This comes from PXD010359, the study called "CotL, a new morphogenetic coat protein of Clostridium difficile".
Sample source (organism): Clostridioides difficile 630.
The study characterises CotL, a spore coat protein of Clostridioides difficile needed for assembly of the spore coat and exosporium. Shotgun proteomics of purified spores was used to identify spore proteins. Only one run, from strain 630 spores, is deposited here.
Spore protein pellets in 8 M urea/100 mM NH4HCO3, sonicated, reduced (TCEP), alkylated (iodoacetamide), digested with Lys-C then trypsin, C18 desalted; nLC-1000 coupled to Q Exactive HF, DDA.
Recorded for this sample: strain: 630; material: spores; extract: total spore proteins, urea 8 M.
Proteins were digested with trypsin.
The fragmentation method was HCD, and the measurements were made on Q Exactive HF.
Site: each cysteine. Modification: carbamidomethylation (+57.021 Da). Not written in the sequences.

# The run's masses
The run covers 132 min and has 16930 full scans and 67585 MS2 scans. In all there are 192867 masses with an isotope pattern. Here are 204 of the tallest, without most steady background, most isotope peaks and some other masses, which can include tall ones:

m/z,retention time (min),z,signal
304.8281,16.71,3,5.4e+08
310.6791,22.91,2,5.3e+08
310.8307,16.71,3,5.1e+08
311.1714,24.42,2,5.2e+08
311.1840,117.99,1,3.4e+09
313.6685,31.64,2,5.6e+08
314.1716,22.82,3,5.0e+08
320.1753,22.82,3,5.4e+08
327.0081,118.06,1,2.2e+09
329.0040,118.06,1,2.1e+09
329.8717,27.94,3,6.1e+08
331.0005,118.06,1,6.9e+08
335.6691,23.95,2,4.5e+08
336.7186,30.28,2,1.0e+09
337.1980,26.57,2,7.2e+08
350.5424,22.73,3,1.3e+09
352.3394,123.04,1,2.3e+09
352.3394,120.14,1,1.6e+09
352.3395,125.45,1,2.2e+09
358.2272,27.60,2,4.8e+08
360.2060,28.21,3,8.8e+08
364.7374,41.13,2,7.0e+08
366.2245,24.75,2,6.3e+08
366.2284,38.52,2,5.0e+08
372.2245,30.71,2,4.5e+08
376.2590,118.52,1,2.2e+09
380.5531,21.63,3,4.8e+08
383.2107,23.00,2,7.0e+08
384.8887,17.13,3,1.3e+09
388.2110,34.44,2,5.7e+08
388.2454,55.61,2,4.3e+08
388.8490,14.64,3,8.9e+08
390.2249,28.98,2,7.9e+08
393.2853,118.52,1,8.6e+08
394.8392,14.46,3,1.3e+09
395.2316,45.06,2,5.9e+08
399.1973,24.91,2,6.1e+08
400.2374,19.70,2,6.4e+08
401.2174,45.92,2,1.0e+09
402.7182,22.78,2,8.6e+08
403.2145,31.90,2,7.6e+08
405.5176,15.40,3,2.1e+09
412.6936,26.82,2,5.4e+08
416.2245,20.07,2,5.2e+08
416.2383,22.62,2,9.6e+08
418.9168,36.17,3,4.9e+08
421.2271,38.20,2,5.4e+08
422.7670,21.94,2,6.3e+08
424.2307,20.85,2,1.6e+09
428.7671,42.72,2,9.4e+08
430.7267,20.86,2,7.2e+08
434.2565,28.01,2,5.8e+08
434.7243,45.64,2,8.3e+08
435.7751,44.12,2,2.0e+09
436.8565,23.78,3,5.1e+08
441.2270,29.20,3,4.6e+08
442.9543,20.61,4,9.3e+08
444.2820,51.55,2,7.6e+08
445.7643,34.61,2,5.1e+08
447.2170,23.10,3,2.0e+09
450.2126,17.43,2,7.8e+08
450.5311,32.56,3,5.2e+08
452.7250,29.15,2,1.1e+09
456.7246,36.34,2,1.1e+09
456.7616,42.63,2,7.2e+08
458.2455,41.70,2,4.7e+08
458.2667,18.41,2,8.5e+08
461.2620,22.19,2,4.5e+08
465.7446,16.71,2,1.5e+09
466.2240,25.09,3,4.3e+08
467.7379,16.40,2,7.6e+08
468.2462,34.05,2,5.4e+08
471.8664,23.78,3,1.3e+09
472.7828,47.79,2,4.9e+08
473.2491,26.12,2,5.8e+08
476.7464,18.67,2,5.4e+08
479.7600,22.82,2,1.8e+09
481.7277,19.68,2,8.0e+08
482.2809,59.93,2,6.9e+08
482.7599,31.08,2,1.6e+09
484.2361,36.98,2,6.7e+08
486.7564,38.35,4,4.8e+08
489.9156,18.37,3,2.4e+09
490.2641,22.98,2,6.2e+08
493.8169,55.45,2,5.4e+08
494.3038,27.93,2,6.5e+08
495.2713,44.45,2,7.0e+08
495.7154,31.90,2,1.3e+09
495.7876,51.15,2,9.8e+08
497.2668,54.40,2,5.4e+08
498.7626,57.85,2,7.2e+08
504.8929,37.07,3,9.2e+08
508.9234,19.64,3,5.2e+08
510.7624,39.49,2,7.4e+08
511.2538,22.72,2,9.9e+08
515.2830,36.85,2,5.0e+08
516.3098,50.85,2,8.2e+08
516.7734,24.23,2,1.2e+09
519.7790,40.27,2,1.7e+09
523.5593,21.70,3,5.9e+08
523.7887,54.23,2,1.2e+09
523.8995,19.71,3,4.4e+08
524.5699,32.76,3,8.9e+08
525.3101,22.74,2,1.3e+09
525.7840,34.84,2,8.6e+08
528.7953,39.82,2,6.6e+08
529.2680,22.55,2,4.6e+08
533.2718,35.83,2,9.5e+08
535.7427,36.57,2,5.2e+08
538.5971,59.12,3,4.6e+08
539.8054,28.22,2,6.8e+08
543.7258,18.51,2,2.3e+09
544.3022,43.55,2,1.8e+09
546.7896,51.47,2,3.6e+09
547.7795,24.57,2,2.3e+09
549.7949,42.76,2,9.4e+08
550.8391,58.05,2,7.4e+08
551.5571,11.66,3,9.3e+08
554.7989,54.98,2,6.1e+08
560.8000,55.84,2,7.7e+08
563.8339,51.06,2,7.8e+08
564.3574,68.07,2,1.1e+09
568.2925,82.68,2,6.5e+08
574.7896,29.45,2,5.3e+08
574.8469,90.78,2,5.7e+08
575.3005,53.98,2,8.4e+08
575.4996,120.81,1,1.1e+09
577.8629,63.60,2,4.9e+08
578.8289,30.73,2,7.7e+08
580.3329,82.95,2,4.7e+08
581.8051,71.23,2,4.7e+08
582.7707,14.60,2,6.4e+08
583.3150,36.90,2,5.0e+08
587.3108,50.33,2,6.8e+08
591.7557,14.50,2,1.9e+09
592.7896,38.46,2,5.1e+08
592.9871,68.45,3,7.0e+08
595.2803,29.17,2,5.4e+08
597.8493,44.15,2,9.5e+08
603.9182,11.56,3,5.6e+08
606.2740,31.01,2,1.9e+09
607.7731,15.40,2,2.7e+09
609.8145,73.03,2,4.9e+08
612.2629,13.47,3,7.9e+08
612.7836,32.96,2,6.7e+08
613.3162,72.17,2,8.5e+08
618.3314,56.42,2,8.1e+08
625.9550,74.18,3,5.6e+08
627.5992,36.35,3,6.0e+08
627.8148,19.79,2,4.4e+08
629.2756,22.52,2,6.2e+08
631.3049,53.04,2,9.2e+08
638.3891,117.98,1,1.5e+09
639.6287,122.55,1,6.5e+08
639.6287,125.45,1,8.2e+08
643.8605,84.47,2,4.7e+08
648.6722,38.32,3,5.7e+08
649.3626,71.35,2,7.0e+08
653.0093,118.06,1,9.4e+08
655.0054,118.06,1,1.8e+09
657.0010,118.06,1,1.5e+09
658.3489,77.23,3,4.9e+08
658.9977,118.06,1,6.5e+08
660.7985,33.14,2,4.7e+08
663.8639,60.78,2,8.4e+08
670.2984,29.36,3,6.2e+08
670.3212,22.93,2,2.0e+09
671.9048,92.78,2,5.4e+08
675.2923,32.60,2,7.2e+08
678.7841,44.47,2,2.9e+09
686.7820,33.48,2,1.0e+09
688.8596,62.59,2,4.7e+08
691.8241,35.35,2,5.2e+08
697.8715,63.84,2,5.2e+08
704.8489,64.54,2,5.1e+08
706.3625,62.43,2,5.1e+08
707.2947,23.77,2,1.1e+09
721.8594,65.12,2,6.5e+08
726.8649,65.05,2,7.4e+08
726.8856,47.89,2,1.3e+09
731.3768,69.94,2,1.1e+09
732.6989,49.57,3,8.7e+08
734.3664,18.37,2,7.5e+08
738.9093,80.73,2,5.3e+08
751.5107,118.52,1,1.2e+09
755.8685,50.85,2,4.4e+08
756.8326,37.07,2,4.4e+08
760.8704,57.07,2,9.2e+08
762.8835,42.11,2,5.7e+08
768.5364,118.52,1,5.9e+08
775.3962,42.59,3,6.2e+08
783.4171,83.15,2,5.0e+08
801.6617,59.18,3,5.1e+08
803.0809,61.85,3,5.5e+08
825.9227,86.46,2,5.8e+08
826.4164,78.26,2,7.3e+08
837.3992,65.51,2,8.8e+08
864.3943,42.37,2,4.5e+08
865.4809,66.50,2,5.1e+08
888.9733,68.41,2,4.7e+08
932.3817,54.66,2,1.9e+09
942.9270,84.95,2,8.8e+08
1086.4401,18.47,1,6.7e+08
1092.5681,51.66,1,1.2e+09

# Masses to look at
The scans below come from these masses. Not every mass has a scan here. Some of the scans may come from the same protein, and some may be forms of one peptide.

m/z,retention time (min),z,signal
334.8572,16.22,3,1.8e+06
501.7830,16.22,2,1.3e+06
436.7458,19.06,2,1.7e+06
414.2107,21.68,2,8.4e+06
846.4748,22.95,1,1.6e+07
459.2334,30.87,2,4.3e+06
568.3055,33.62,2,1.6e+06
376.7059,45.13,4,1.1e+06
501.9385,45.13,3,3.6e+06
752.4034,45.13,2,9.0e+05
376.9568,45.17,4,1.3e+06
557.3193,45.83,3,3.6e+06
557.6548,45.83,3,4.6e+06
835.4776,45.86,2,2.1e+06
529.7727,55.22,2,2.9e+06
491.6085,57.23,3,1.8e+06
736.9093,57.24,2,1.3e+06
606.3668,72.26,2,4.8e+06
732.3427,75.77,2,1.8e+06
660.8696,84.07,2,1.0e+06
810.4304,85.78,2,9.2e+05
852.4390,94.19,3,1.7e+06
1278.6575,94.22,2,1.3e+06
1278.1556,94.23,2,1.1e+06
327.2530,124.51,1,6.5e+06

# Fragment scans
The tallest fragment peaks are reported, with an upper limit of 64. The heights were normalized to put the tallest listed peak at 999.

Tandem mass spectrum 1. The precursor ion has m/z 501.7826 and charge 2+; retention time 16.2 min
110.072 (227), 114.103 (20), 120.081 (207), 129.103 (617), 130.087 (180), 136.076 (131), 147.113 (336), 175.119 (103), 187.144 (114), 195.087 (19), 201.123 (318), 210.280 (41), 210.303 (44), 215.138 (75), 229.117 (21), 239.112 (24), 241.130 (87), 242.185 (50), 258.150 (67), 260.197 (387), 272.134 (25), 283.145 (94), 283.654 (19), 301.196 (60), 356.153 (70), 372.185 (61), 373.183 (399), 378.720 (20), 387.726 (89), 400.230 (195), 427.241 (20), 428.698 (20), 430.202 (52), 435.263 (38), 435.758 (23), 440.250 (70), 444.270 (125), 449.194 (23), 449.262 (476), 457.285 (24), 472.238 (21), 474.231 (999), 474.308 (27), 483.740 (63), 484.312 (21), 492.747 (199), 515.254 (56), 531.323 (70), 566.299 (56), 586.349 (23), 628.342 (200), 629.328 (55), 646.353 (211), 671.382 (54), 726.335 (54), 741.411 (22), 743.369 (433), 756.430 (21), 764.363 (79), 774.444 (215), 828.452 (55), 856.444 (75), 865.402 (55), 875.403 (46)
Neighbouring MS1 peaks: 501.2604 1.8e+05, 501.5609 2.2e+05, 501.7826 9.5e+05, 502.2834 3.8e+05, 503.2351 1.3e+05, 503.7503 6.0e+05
Peptide matches: {"DLKDRDIK": "very high, 99%"}
From: Threonylcarbamoyladenosine tRNA methylthiotransferase MtaB (CD630_24480, Q182D3)
Fragment matches: {"129.103": "y1-H2O", "130.087": "y1-NH3", "147.113": "y1", "201.123": "a2", "229.117": "b2", "242.185": "y2-H2O", "260.197": "y2", "372.185": "b6++", "378.720": "y6-H2O++", "387.726": "y6++", "400.230": "internal-KDR", "435.263": "y7-H2O++", "435.758": "y7-NH3++", "444.270": "y7++", "472.238": "b4", "515.254": "internal-KDRD", "531.323": "y4", "628.342": "b5", "629.328": "y5-NH3", "646.353": "y5", "726.335": "b6-NH3", "743.369": "b6", "756.430": "y6-H2O", "774.444": "y6", "828.452": "a7", "856.444": "b7"}

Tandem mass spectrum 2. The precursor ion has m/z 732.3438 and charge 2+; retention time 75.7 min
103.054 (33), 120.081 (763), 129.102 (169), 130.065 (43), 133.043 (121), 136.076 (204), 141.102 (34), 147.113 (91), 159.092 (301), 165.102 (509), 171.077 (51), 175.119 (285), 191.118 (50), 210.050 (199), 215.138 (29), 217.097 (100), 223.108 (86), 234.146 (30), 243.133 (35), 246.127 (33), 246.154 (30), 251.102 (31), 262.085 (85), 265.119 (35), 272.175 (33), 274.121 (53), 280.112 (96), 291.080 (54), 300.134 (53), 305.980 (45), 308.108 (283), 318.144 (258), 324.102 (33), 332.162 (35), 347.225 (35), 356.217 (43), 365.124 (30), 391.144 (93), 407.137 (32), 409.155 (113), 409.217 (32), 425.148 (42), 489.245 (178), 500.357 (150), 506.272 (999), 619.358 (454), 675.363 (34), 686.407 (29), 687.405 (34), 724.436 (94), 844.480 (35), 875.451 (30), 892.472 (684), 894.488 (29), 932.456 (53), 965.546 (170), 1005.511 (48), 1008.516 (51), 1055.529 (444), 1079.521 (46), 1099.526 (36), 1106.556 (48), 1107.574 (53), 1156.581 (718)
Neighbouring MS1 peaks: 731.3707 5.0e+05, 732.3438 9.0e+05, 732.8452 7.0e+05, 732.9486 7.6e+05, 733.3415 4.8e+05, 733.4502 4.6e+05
Peptide matches: {"FCTYCIIPYAR": "very high, 99%"}
From: Threonylcarbamoyladenosine tRNA methylthiotransferase MtaB (CD630_24480, Q182D3)
Fragment matches: {"120.081": "immonium F", "133.043": "immonium C(cam)", "136.076": "immonium Y", "175.119": "y1", "246.127": "internal-CI-CO", "246.154": "y2", "262.085": "internal-CT", "265.119": "internal-TY", "274.121": "internal-CI", "280.112": "a2", "308.108": "b2", "324.102": "internal-YC", "332.162": "internal-PYA", "391.144": "b3-H2O", "407.137": "internal-CTY-H2O", "409.155": "b3", "409.217": "y3", "425.148": "internal-CTY", "489.245": "y4-NH3", "506.272": "y4", "619.358": "y5", "875.451": "y7-NH3", "892.472": "y7", "1055.529": "y8", "1156.581": "y9"}

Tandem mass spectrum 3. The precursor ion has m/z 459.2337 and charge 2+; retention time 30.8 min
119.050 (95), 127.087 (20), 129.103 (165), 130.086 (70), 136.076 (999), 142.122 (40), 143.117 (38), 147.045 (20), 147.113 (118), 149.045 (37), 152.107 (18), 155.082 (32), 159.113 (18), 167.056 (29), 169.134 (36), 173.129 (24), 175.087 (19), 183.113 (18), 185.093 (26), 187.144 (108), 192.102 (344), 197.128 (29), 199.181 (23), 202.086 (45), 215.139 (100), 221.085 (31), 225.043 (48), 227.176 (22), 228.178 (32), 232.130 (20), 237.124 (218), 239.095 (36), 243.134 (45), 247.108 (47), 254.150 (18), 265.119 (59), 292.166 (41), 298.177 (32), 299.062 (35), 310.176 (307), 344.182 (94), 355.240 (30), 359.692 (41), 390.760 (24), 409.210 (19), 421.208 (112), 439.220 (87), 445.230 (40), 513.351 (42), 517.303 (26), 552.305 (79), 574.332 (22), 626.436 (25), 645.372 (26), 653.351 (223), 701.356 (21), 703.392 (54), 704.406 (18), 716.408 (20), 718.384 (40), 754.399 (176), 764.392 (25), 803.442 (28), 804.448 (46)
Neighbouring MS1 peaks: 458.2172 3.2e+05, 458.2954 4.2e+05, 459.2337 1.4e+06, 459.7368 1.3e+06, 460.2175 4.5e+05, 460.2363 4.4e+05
Peptide matches: {"YTTLEYK": "very high, 99%"}
From: Threonylcarbamoyladenosine tRNA methylthiotransferase MtaB (CD630_24480, Q182D3)
Fragment matches: {"129.103": "y1-H2O", "130.086": "y1-NH3", "136.076": "immonium Y", "147.113": "y1", "187.144": "internal-TL-CO", "197.128": "internal-TL-H2O", "215.139": "internal-TL", "237.124": "a2", "243.134": "internal-LE", "247.108": "b2-H2O", "265.119": "b2", "292.166": "y2-H2O", "310.176": "y2", "344.182": "internal-TLE", "421.208": "y3-H2O", "439.220": "y3", "445.230": "internal-TTLE", "552.305": "y4", "653.351": "y5", "754.399": "y6"}

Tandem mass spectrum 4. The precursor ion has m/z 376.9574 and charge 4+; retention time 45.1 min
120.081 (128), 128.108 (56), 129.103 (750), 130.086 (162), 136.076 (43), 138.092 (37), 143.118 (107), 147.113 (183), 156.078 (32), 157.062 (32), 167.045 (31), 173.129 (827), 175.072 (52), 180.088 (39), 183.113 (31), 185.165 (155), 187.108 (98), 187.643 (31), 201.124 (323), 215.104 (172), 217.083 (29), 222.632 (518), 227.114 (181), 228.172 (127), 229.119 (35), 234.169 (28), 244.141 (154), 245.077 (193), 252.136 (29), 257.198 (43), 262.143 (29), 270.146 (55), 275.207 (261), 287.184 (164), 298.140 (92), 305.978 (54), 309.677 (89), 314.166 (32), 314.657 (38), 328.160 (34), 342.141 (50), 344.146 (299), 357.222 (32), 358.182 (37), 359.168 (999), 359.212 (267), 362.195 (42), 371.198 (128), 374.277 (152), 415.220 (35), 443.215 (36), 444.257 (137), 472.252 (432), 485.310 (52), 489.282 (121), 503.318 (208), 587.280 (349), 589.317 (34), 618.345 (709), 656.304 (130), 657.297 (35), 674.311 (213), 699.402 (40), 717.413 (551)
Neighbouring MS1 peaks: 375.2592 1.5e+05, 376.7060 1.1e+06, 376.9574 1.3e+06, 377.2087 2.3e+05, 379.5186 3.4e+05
Peptide matches: {"SRDIDSIVDEVKK selected as M+1": "very high, 99%"}
From: Threonylcarbamoyladenosine tRNA methylthiotransferase MtaB (CD630_24480, Q182D3)
Fragment matches: {"129.103": "y1-H2O", "130.086": "y1-NH3", "147.113": "y1", "173.129": "internal-SI-CO", "180.088": "b3++", "183.113": "internal-SI-H2O", "187.108": "internal-VD-CO", "187.643": "y3++", "201.124": "internal-SI", "215.104": "internal-VD", "217.083": "internal-DE-CO", "227.114": "b2-NH3", "228.172": "internal-VK", "229.119": "internal-DI", "244.141": "b2", "245.077": "internal-DE", "257.198": "y2-H2O", "275.207": "y2", "309.677": "y5++", "342.141": "b3-NH3", "344.146": "internal-DID", "359.168": "b3", "359.212": "y6++", "374.277": "y3", "415.220": "internal-DSIV", "443.215": "internal-VDEV", "444.257": "a4", "472.252": "b4", "485.310": "y4-H2O", "503.318": "y4", "587.280": "b5", "618.345": "y5", "656.304": "b6-H2O", "674.311": "b6", "699.402": "y6-H2O", "717.413": "y6"}

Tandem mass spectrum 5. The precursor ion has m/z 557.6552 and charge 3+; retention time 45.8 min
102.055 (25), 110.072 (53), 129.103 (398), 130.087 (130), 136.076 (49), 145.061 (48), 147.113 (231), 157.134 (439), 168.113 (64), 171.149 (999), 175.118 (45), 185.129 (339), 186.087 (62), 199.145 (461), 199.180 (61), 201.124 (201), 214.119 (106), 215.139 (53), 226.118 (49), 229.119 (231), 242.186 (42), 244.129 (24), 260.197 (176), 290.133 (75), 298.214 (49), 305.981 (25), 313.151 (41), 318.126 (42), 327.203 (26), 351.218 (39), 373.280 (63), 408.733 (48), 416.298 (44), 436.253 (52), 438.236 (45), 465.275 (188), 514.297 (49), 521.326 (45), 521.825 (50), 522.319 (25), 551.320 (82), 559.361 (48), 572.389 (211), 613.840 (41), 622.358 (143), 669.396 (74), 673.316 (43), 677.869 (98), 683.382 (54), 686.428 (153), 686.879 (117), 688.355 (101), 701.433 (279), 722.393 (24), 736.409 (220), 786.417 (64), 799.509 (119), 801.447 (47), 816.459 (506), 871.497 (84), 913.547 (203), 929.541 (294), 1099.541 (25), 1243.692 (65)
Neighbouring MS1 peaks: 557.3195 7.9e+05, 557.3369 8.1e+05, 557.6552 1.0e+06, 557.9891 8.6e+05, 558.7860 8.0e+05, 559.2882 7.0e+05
Peptide matches: {"VVVESDKNIQGQILK selected as M+1": "very high, 99%"}
From: Threonylcarbamoyladenosine tRNA methylthiotransferase MtaB (CD630_24480, Q182D3)
Fragment matches: {"102.055": "immonium E", "129.103": "y1-H2O", "130.087": "y1-NH3", "147.113": "y1", "171.149": "a2", "186.087": "internal-QG", "199.145": "b2", "201.124": "internal-VE-CO", "229.119": "internal-VE", "242.186": "y2-H2O", "244.129": "internal-DK", "260.197": "y2", "298.214": "b3", "373.280": "y3", "514.297": "b5", "521.326": "y9++", "521.825": "y9++ 13C", "551.320": "precursor-H2O+++", "613.840": "y11-NH3++", "622.358": "y11++", "669.396": "y6-NH3", "677.869": "y12-H2O++", "686.428": "y6", "686.879": "y12++", "736.409": "y13++", "799.509": "y7", "913.547": "y8", "1243.692": "y11"}

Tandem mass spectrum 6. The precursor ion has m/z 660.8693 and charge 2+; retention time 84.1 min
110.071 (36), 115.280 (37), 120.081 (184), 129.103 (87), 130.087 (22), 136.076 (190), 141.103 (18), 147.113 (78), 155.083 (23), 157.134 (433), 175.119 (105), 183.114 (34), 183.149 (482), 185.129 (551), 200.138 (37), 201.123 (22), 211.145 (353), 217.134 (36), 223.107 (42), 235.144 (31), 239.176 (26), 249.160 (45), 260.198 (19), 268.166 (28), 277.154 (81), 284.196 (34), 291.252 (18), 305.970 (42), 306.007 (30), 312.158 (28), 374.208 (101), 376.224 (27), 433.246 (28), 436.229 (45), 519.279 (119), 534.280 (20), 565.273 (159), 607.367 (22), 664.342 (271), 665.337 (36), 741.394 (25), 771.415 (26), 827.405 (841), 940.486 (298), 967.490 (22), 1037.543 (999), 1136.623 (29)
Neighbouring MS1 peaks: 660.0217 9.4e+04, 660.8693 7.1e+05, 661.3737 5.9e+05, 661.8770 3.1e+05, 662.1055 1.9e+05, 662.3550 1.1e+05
Peptide matches: {"ALVPLYVENFR": "very high, 99%"}
From: AB hydrolase-1 domain-containing protein (CD630_15830, Q186D8)
Fragment matches: {"120.081": "immonium F", "136.076": "immonium Y", "157.134": "a2", "175.119": "y1", "183.149": "internal-PL-CO", "185.129": "b2", "211.145": "internal-PL", "249.160": "internal-LY-CO", "277.154": "internal-LY", "284.196": "b3", "374.208": "internal-PLY", "376.224": "internal-LYV", "436.229": "y3", "519.279": "y8++", "565.273": "y4", "664.342": "y5", "827.405": "y6", "940.486": "y7", "1037.543": "y8"}

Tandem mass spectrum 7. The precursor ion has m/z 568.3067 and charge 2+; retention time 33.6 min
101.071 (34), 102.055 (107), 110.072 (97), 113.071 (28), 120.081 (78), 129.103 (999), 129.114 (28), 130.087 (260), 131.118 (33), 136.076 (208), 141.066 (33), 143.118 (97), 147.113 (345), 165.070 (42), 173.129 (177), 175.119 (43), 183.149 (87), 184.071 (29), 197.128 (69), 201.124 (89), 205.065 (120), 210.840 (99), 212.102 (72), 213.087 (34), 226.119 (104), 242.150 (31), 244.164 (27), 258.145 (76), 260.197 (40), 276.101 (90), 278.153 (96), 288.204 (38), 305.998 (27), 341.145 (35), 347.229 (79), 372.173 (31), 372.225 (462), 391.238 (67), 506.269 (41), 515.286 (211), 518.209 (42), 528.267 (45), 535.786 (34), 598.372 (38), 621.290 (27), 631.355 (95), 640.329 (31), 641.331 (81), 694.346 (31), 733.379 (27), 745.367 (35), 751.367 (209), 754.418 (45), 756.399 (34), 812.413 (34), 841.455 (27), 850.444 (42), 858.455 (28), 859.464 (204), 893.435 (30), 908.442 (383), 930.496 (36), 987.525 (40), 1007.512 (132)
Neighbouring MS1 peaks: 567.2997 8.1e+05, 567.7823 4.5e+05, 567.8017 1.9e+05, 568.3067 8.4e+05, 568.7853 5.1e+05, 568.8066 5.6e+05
Peptide matches: {"KVSTVDDIMK": "very high, 99%"}
From: Threonylcarbamoyladenosine tRNA methylthiotransferase MtaB (CD630_24480, Q182D3)
Fragment matches: {"129.103": "y1-H2O", "130.087": "y1-NH3", "147.113": "y1", "278.153": "y2", "391.238": "y3", "506.269": "y4", "621.290": "y5", "745.367": "b7", "858.455": "b8", "908.442": "y8", "1007.512": "y9"}

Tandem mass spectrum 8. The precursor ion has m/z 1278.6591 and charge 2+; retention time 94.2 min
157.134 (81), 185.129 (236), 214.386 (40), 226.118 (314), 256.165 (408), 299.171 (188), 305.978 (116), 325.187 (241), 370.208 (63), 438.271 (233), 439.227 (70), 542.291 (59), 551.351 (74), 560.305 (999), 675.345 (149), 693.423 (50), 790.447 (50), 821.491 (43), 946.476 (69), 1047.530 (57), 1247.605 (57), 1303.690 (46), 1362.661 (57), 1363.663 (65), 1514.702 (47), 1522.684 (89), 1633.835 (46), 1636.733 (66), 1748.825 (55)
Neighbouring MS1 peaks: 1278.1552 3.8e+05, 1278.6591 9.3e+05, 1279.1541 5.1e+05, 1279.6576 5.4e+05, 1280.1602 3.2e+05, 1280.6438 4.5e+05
Peptide matches: {"ALALNPQVLLCDEATSALDPNTTK selected as M+1": "high, 90%"}
From: Methionine import ATP-binding protein MetN (metN, Q18C09)
Fragment matches: {"157.134": "a2", "185.129": "b2", "226.118": "internal-PQ", "256.165": "b3", "299.171": "internal-ALN", "325.187": "internal-LNP", "438.271": "internal-PQVL", "439.227": "internal-NPQV", "542.291": "y5-H2O", "551.351": "internal-PQVLL", "560.305": "y5", "790.447": "b8-NH3", "946.476": "y9", "1047.530": "y10", "1247.605": "y12", "1362.661": "y13", "1363.663": "y13 13C", "1522.684": "y14", "1748.825": "y16"}

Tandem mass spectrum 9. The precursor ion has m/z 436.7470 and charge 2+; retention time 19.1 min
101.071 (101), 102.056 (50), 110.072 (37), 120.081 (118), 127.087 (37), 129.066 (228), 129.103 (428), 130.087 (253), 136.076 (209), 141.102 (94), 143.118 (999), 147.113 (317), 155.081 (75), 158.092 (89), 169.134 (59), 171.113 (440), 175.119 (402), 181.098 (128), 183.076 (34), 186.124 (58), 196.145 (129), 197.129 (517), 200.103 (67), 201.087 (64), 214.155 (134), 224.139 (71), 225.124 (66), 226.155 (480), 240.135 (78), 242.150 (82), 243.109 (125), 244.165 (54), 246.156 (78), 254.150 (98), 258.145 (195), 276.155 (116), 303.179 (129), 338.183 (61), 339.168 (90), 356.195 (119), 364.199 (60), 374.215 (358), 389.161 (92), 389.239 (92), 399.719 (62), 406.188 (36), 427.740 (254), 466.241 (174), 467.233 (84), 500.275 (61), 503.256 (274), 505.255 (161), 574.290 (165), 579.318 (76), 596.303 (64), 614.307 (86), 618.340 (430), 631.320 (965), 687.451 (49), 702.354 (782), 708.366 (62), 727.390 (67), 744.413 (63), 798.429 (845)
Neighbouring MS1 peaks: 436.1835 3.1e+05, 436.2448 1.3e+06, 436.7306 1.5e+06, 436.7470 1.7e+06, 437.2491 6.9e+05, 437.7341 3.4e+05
Peptide matches: {"QINQIEK": "very high, 99%"}
From: Threonylcarbamoyladenosine tRNA methylthiotransferase MtaB (CD630_24480, Q182D3)
Fragment matches: {"101.071": "a1", "102.056": "immonium E", "129.103": "y1-H2O", "130.087": "y1-NH3", "147.113": "y1", "214.155": "a2", "224.139": "b2-H2O", "225.124": "b2-NH3", "242.150": "b2", "258.145": "y2-H2O", "276.155": "y2", "338.183": "b3-H2O", "339.168": "b3-NH3", "356.195": "b3", "364.199": "y6-NH3++", "389.239": "y3", "427.740": "precursor-H2O++", "466.241": "b4-H2O", "500.275": "y4-NH3", "579.318": "b5-H2O", "614.307": "y5-NH3", "708.366": "b6-H2O", "727.390": "y6-NH3"}
Looks chimeric with: GLAGAEAGAR/2 at m/z 436.73, with b2 171.113, y1 175.119, y2 246.156, y3 303.179, y4 374.215, y5 503.256, y6 574.290, y7 631.320, y8 702.354

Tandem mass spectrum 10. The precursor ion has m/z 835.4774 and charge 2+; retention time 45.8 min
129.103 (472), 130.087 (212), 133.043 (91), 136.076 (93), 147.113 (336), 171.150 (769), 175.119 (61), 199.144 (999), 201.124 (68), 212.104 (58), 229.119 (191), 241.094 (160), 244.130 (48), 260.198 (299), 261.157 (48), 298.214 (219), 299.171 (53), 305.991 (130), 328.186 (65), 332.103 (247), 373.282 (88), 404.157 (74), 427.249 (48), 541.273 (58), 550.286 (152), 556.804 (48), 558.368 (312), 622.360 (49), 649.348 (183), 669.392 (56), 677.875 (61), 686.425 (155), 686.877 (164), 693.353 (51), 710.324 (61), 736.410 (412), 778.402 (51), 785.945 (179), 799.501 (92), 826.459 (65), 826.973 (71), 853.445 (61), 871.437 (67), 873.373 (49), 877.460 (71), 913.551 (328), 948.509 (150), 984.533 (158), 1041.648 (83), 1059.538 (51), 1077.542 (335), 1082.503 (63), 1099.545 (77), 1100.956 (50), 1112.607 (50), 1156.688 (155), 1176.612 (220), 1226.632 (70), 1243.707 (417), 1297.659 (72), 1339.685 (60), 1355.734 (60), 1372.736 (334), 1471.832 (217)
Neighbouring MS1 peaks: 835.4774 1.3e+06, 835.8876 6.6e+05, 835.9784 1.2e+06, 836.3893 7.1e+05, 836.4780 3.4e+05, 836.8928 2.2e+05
Peptide matches: {"VVVESDKNIQGQILK": "very high, 99%"}
From: Threonylcarbamoyladenosine tRNA methylthiotransferase MtaB (CD630_24480, Q182D3)
Fragment matches: {"129.103": "y1-H2O", "130.087": "y1-NH3", "147.113": "y1", "171.150": "a2", "199.144": "b2", "201.124": "internal-VE-CO", "229.119": "internal-VE", "244.130": "internal-DK", "260.198": "y2", "298.214": "b3", "299.171": "internal-IQG", "328.186": "internal-VVE", "373.282": "y3", "427.249": "b4", "556.804": "b10++", "558.368": "y5", "622.360": "y11++", "649.348": "b12++", "669.392": "y6-NH3", "677.875": "y12-H2O++", "686.425": "y6", "686.877": "y12++", "736.410": "y13++", "785.945": "y14++", "799.501": "y7", "826.459": "precursor-H2O++", "826.973": "precursor-NH3++", "853.445": "b8-H2O", "871.437": "b8", "913.551": "y8", "984.533": "b9", "1041.648": "y9", "1112.607": "b10", "1156.688": "y10", "1243.707": "y11", "1297.659": "b12", "1355.734": "y12-NH3", "1372.736": "y12", "1471.832": "y13"}
Looks chimeric with: NGCYVEAVEVNTSTK/2 at m/z 835.88, with b3 332.103, y5 550.286, y7 778.402, y8 877.460, y9 948.509, y10 1077.542, y11 1176.612, y12 1339.685

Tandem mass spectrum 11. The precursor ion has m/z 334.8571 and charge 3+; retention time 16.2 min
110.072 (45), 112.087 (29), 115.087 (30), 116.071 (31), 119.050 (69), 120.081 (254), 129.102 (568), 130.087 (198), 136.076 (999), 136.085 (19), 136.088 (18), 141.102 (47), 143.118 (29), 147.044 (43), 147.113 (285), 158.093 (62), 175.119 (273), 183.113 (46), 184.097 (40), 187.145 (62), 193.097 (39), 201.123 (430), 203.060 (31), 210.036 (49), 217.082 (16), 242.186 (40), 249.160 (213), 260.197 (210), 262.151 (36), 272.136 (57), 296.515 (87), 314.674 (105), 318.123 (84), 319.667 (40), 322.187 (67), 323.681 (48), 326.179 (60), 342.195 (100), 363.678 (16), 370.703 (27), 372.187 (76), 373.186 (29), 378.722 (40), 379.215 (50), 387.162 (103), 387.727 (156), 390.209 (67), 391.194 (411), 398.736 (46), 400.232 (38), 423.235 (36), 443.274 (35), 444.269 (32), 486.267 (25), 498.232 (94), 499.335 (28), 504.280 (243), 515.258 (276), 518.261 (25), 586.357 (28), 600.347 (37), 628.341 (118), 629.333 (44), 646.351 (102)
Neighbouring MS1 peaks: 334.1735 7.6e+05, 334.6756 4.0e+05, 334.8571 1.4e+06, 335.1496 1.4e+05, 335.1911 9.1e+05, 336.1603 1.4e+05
The same neutral mass as scan 1, at another charge and at about the same time. The peaks in common include that scan's b5, b6++, y1, y2, y5, y6++ and y7++.
Peptide matches: {"DLKDRDIK": "very high, 99%"}
From: Threonylcarbamoyladenosine tRNA methylthiotransferase MtaB (CD630_24480, Q182D3)
Fragment matches: {"112.087": "immonium R-NH3", "129.102": "y1-H2O", "130.087": "y1-NH3", "147.113": "y1", "201.123": "a2", "242.186": "y2-H2O", "260.197": "y2", "296.515": "y7+++", "314.674": "b5++", "323.681": "y5++", "363.678": "b6-NH3++", "372.187": "b6++", "378.722": "y6-H2O++", "379.215": "y6-NH3++", "387.162": "internal-DRD", "387.727": "y6++", "400.232": "internal-KDR", "444.269": "y7++", "515.258": "internal-KDRD", "600.347": "a5", "628.341": "b5", "646.351": "y5"}

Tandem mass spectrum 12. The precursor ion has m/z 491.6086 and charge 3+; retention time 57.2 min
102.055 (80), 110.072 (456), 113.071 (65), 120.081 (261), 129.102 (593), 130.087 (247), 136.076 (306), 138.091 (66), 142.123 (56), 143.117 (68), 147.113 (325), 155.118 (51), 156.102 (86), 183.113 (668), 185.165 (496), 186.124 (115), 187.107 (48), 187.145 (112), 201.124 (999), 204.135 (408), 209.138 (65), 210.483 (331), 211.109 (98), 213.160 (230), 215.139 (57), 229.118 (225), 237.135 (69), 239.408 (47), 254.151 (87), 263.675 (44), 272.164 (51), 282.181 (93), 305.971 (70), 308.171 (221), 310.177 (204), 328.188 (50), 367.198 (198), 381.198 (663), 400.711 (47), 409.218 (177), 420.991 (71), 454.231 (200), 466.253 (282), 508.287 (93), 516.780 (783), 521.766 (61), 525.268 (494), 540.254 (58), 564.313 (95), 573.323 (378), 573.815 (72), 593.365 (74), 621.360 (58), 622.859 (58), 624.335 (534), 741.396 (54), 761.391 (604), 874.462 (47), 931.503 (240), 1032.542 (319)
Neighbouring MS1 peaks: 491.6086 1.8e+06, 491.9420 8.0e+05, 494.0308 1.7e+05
Peptide matches: {"EVVLTGIHVASYGK": "very high, 99%"}
From: Threonylcarbamoyladenosine tRNA methylthiotransferase MtaB (CD630_24480, Q182D3)
Fragment matches: {"102.055": "a1", "110.072": "immonium H", "129.102": "y1-H2O", "130.087": "y1-NH3", "136.076": "immonium Y", "147.113": "y1", "185.165": "internal-VL-CO", "186.124": "y2-H2O", "187.107": "y2-NH3", "187.145": "internal-LT-CO", "201.124": "a2", "204.135": "y2", "211.109": "b2-H2O", "213.160": "internal-VL", "215.139": "internal-LT", "229.118": "b2", "237.135": "internal-HV", "308.171": "internal-GIH", "310.177": "b3-H2O", "328.188": "b3", "367.198": "y3", "381.198": "y7++", "409.218": "internal-TGIH", "454.231": "y4", "466.253": "y9++", "516.780": "y10++", "525.268": "y5", "564.313": "y11-H2O++", "573.323": "y11++", "622.859": "y12++", "624.335": "y6", "761.391": "y7", "931.503": "y9", "1032.542": "y10"}

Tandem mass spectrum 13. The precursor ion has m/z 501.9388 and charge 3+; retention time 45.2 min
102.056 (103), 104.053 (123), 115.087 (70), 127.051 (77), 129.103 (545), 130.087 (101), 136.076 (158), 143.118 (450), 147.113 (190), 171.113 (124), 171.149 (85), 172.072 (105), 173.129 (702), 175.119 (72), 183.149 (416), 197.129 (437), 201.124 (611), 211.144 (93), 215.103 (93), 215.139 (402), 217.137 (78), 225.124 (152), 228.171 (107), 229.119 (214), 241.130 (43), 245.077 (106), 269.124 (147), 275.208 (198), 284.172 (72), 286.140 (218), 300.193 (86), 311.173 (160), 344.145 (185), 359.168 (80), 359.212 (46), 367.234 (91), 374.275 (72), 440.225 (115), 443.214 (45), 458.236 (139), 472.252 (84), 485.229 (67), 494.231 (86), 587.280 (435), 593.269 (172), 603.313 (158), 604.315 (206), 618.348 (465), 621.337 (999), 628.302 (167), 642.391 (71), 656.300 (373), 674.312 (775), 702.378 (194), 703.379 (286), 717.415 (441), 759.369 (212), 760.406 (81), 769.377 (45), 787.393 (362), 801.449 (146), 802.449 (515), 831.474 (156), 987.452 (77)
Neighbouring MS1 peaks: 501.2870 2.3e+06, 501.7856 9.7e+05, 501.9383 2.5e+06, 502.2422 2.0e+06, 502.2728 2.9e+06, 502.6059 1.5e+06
Peptide matches: {"SRDIDSIVDEVKK": "very high, 99%"}
From: Threonylcarbamoyladenosine tRNA methylthiotransferase MtaB (CD630_24480, Q182D3)
Fragment matches: {"102.056": "immonium E", "129.103": "y1-H2O", "130.087": "y1-NH3", "147.113": "y1", "275.208": "y2", "300.193": "internal-SIV", "344.145": "internal-DID", "359.168": "b3", "359.212": "y6++", "374.275": "y3", "443.214": "internal-VDEV", "472.252": "b4", "587.280": "b5", "618.348": "y5", "656.300": "b6-H2O", "674.312": "b6", "717.415": "y6", "787.393": "b7"}

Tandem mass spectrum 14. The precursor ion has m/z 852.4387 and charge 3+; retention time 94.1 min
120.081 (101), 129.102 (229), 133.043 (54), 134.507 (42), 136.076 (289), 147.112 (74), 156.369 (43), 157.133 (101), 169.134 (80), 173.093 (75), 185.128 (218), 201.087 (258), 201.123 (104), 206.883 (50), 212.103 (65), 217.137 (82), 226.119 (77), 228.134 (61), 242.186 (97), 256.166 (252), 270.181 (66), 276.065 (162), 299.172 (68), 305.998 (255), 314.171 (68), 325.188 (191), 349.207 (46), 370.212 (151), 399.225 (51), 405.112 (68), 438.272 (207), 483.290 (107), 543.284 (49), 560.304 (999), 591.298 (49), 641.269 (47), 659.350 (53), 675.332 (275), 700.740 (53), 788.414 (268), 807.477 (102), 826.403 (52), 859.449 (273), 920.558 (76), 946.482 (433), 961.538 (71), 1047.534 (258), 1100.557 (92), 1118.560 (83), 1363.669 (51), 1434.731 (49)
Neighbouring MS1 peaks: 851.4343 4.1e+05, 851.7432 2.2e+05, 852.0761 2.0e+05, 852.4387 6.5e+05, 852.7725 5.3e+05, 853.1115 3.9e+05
Peptide matches: {"ALALNPQVLLCDEATSALDPNTTK": "very high, 99%"}
From: Methionine import ATP-binding protein MetN (metN, Q18C09)
Fragment matches: {"129.102": "y1-H2O", "133.043": "immonium C(cam)", "147.112": "y1", "157.133": "a2", "173.093": "internal-AT", "185.128": "b2", "201.087": "internal-EA", "212.103": "internal-NP", "226.119": "internal-PQ", "228.134": "internal-LN", "256.166": "b3", "276.065": "internal-CD", "299.172": "internal-ALN", "325.188": "internal-LNP", "349.207": "y3", "438.272": "internal-PQVL", "483.290": "b5", "543.284": "y5-NH3", "560.304": "y5", "675.332": "y6", "788.414": "y7", "807.477": "b8", "859.449": "y8", "920.558": "b9", "946.482": "y9", "1047.534": "y10", "1100.557": "y11-H2O", "1118.560": "y11"}

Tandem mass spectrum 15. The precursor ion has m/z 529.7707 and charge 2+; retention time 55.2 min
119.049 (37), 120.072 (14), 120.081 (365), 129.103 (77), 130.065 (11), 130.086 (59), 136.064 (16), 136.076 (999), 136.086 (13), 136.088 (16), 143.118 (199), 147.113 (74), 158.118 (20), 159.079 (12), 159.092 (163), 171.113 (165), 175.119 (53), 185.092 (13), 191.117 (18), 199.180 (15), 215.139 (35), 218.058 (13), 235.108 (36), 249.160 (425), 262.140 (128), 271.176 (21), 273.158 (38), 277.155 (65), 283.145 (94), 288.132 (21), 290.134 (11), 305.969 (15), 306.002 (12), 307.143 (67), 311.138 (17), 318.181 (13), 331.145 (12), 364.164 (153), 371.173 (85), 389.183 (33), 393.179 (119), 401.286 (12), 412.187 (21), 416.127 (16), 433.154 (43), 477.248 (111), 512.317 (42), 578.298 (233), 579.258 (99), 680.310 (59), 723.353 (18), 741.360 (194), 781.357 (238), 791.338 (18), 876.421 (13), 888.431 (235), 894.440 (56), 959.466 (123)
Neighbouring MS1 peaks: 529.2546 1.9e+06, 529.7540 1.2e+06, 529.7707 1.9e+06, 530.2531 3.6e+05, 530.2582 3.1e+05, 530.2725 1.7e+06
Peptide matches: {"VAFYTLGCK": "very high, 99%"}
From: Threonylcarbamoyladenosine tRNA methylthiotransferase MtaB (CD630_24480, Q182D3)
Fragment matches: {"120.081": "immonium F", "129.103": "y1-H2O", "130.086": "y1-NH3", "136.076": "immonium Y", "143.118": "a2", "147.113": "y1", "171.113": "b2", "215.139": "internal-TL", "218.058": "internal-GC", "283.145": "internal-FY-CO", "307.143": "y2", "311.138": "internal-FY", "318.181": "b3", "331.145": "internal-LGC", "364.164": "y3", "412.187": "internal-FYT", "477.248": "y4", "578.298": "y5", "723.353": "y6-H2O", "741.360": "y6", "888.431": "y7", "959.466": "y8"}

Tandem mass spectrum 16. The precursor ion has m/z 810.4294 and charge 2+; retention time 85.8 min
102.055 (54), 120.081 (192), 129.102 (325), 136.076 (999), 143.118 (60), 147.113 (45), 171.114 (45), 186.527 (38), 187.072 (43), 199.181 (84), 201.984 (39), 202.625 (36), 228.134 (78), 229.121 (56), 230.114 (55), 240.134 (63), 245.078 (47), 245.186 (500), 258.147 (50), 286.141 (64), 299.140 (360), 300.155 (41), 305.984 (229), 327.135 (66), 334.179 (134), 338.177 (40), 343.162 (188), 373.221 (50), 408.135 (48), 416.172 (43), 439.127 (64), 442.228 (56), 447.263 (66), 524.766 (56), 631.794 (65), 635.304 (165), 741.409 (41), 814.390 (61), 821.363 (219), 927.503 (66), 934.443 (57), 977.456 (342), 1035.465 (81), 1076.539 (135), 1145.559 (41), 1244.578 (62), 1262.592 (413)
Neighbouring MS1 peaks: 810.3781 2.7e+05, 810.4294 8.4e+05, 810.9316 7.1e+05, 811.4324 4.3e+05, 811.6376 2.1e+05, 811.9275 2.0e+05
Peptide matches: {"INDVKDEYVEGILL": "high, 95%"}
From: Threonylcarbamoyladenosine tRNA methylthiotransferase MtaB (CD630_24480, Q182D3)
Fragment matches: {"102.055": "immonium E", "136.076": "immonium Y", "143.118": "internal-GI-CO", "171.114": "internal-GI", "187.072": "internal-EG", "228.134": "b2", "245.078": "internal-DE", "245.186": "y2", "286.141": "internal-VEG", "300.155": "internal-EGI", "343.162": "b3", "442.228": "b4", "631.794": "b11++", "814.390": "b7", "977.456": "b8", "1076.539": "b9", "1244.578": "b11-H2O", "1262.592": "b11"}

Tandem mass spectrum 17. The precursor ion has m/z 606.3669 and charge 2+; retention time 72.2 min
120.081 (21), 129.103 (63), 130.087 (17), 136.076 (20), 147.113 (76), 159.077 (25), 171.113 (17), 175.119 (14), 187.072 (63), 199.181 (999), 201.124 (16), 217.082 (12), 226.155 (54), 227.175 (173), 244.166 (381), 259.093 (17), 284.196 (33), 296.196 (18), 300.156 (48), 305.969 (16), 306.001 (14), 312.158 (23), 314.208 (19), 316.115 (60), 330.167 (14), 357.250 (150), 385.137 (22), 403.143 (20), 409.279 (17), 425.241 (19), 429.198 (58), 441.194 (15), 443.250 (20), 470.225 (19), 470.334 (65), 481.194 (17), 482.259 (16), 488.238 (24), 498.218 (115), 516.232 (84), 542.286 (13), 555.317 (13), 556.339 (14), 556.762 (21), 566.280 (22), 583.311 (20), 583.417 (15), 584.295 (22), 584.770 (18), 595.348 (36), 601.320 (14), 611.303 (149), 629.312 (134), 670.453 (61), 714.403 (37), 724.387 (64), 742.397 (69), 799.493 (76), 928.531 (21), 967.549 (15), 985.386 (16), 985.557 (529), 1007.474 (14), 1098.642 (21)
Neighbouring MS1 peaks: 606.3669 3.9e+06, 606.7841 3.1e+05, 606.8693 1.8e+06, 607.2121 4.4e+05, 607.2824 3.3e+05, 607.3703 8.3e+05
Peptide matches: {"LIGEESIILPK": "very high, 99%"}
From: Methionine import ATP-binding protein MetN (metN, Q18C09)
Fragment matches: {"129.103": "y1-H2O", "130.087": "y1-NH3", "147.113": "y1", "159.077": "internal-GE-CO", "171.113": "internal-IG", "187.072": "internal-GE", "199.181": "a2", "201.124": "internal-SI", "217.082": "internal-ES", "226.155": "y2-H2O", "227.175": "b2", "244.166": "y2", "259.093": "internal-EE", "284.196": "b3", "296.196": "internal-SII-H2O", "300.156": "internal-IGE", "312.158": "internal-ESI-H2O", "314.208": "internal-SII", "316.115": "internal-GEE", "330.167": "internal-ESI", "357.250": "y3", "403.143": "internal-GEES", "429.198": "internal-IGEE", "443.250": "internal-ESII", "470.334": "y4", "542.286": "b5", "583.417": "y5", "601.320": "a6", "611.303": "b6-H2O", "629.312": "b6", "670.453": "y6", "714.403": "a7", "724.387": "b7-H2O", "742.397": "b7", "799.493": "y7", "928.531": "y8", "967.549": "y9-H2O", "985.557": "y9", "1098.642": "y10"}

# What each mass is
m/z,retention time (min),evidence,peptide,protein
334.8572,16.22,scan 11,DLKDRDIK,Threonylcarbamoyladenosine tRNA methylthiotransferase MtaB (Q182D3)
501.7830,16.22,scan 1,DLKDRDIK,Threonylcarbamoyladenosine tRNA methylthiotransferase MtaB (Q182D3)
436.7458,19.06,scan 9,QINQIEK,Threonylcarbamoyladenosine tRNA methylthiotransferase MtaB (Q182D3)
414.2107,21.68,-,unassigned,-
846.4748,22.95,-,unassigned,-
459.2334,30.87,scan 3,YTTLEYK,Threonylcarbamoyladenosine tRNA methylthiotransferase MtaB (Q182D3)
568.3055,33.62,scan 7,KVSTVDDIMK,Threonylcarbamoyladenosine tRNA methylthiotransferase MtaB (Q182D3)
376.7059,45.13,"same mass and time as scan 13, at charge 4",SRDIDSIVDEVKK,Threonylcarbamoyladenosine tRNA methylthiotransferase MtaB (Q182D3)
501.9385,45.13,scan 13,SRDIDSIVDEVKK,Threonylcarbamoyladenosine tRNA methylthiotransferase MtaB (Q182D3)
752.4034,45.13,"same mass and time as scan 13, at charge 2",SRDIDSIVDEVKK,Threonylcarbamoyladenosine tRNA methylthiotransferase MtaB (Q182D3)
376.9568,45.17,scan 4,SRDIDSIVDEVKK selected as M+1,Threonylcarbamoyladenosine tRNA methylthiotransferase MtaB (Q182D3)
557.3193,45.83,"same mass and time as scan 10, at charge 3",VVVESDKNIQGQILK,Threonylcarbamoyladenosine tRNA methylthiotransferase MtaB (Q182D3)
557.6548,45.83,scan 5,VVVESDKNIQGQILK selected as M+1,Threonylcarbamoyladenosine tRNA methylthiotransferase MtaB (Q182D3)
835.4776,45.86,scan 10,VVVESDKNIQGQILK,Threonylcarbamoyladenosine tRNA methylthiotransferase MtaB (Q182D3)
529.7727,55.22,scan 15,VAFYTLGCK,Threonylcarbamoyladenosine tRNA methylthiotransferase MtaB (Q182D3)
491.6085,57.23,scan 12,EVVLTGIHVASYGK,Threonylcarbamoyladenosine tRNA methylthiotransferase MtaB (Q182D3)
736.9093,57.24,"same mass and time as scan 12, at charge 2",EVVLTGIHVASYGK,Threonylcarbamoyladenosine tRNA methylthiotransferase MtaB (Q182D3)
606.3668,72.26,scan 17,LIGEESIILPK,metN
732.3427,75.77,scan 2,FCTYCIIPYAR,Threonylcarbamoyladenosine tRNA methylthiotransferase MtaB (Q182D3)
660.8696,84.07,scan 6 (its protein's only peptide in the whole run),ALVPLYVENFR,AB hydrolase-1 domain-containing protein (Q186D8) (rests on one peptide)
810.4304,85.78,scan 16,INDVKDEYVEGILL,Threonylcarbamoyladenosine tRNA methylthiotransferase MtaB (Q182D3)
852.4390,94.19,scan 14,ALALNPQVLLCDEATSALDPNTTK,metN
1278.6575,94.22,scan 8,ALALNPQVLLCDEATSALDPNTTK selected as M+1,metN
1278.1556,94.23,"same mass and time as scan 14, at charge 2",ALALNPQVLLCDEATSALDPNTTK,metN
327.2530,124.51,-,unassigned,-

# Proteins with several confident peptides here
- Scans 1, 2, 3, 4, 5, 7, 9, 10, 11, 12, 13, 15 and 16: 10 peptides of Threonylcarbamoyladenosine tRNA methylthiotransferase MtaB (CD630_24480, Q182D3). These scans cover residues 4-12, 117-126, 155-165, 170-182, 190-211, 218-224, 275-281, 402-416 and 419-432 of its 432 residues.
- Scans 8, 14 and 17: 2 peptides of Methionine import ATP-binding protein MetN (metN, Q18C09). These scans cover residues 150-173 and 235-245 of its 321 residues.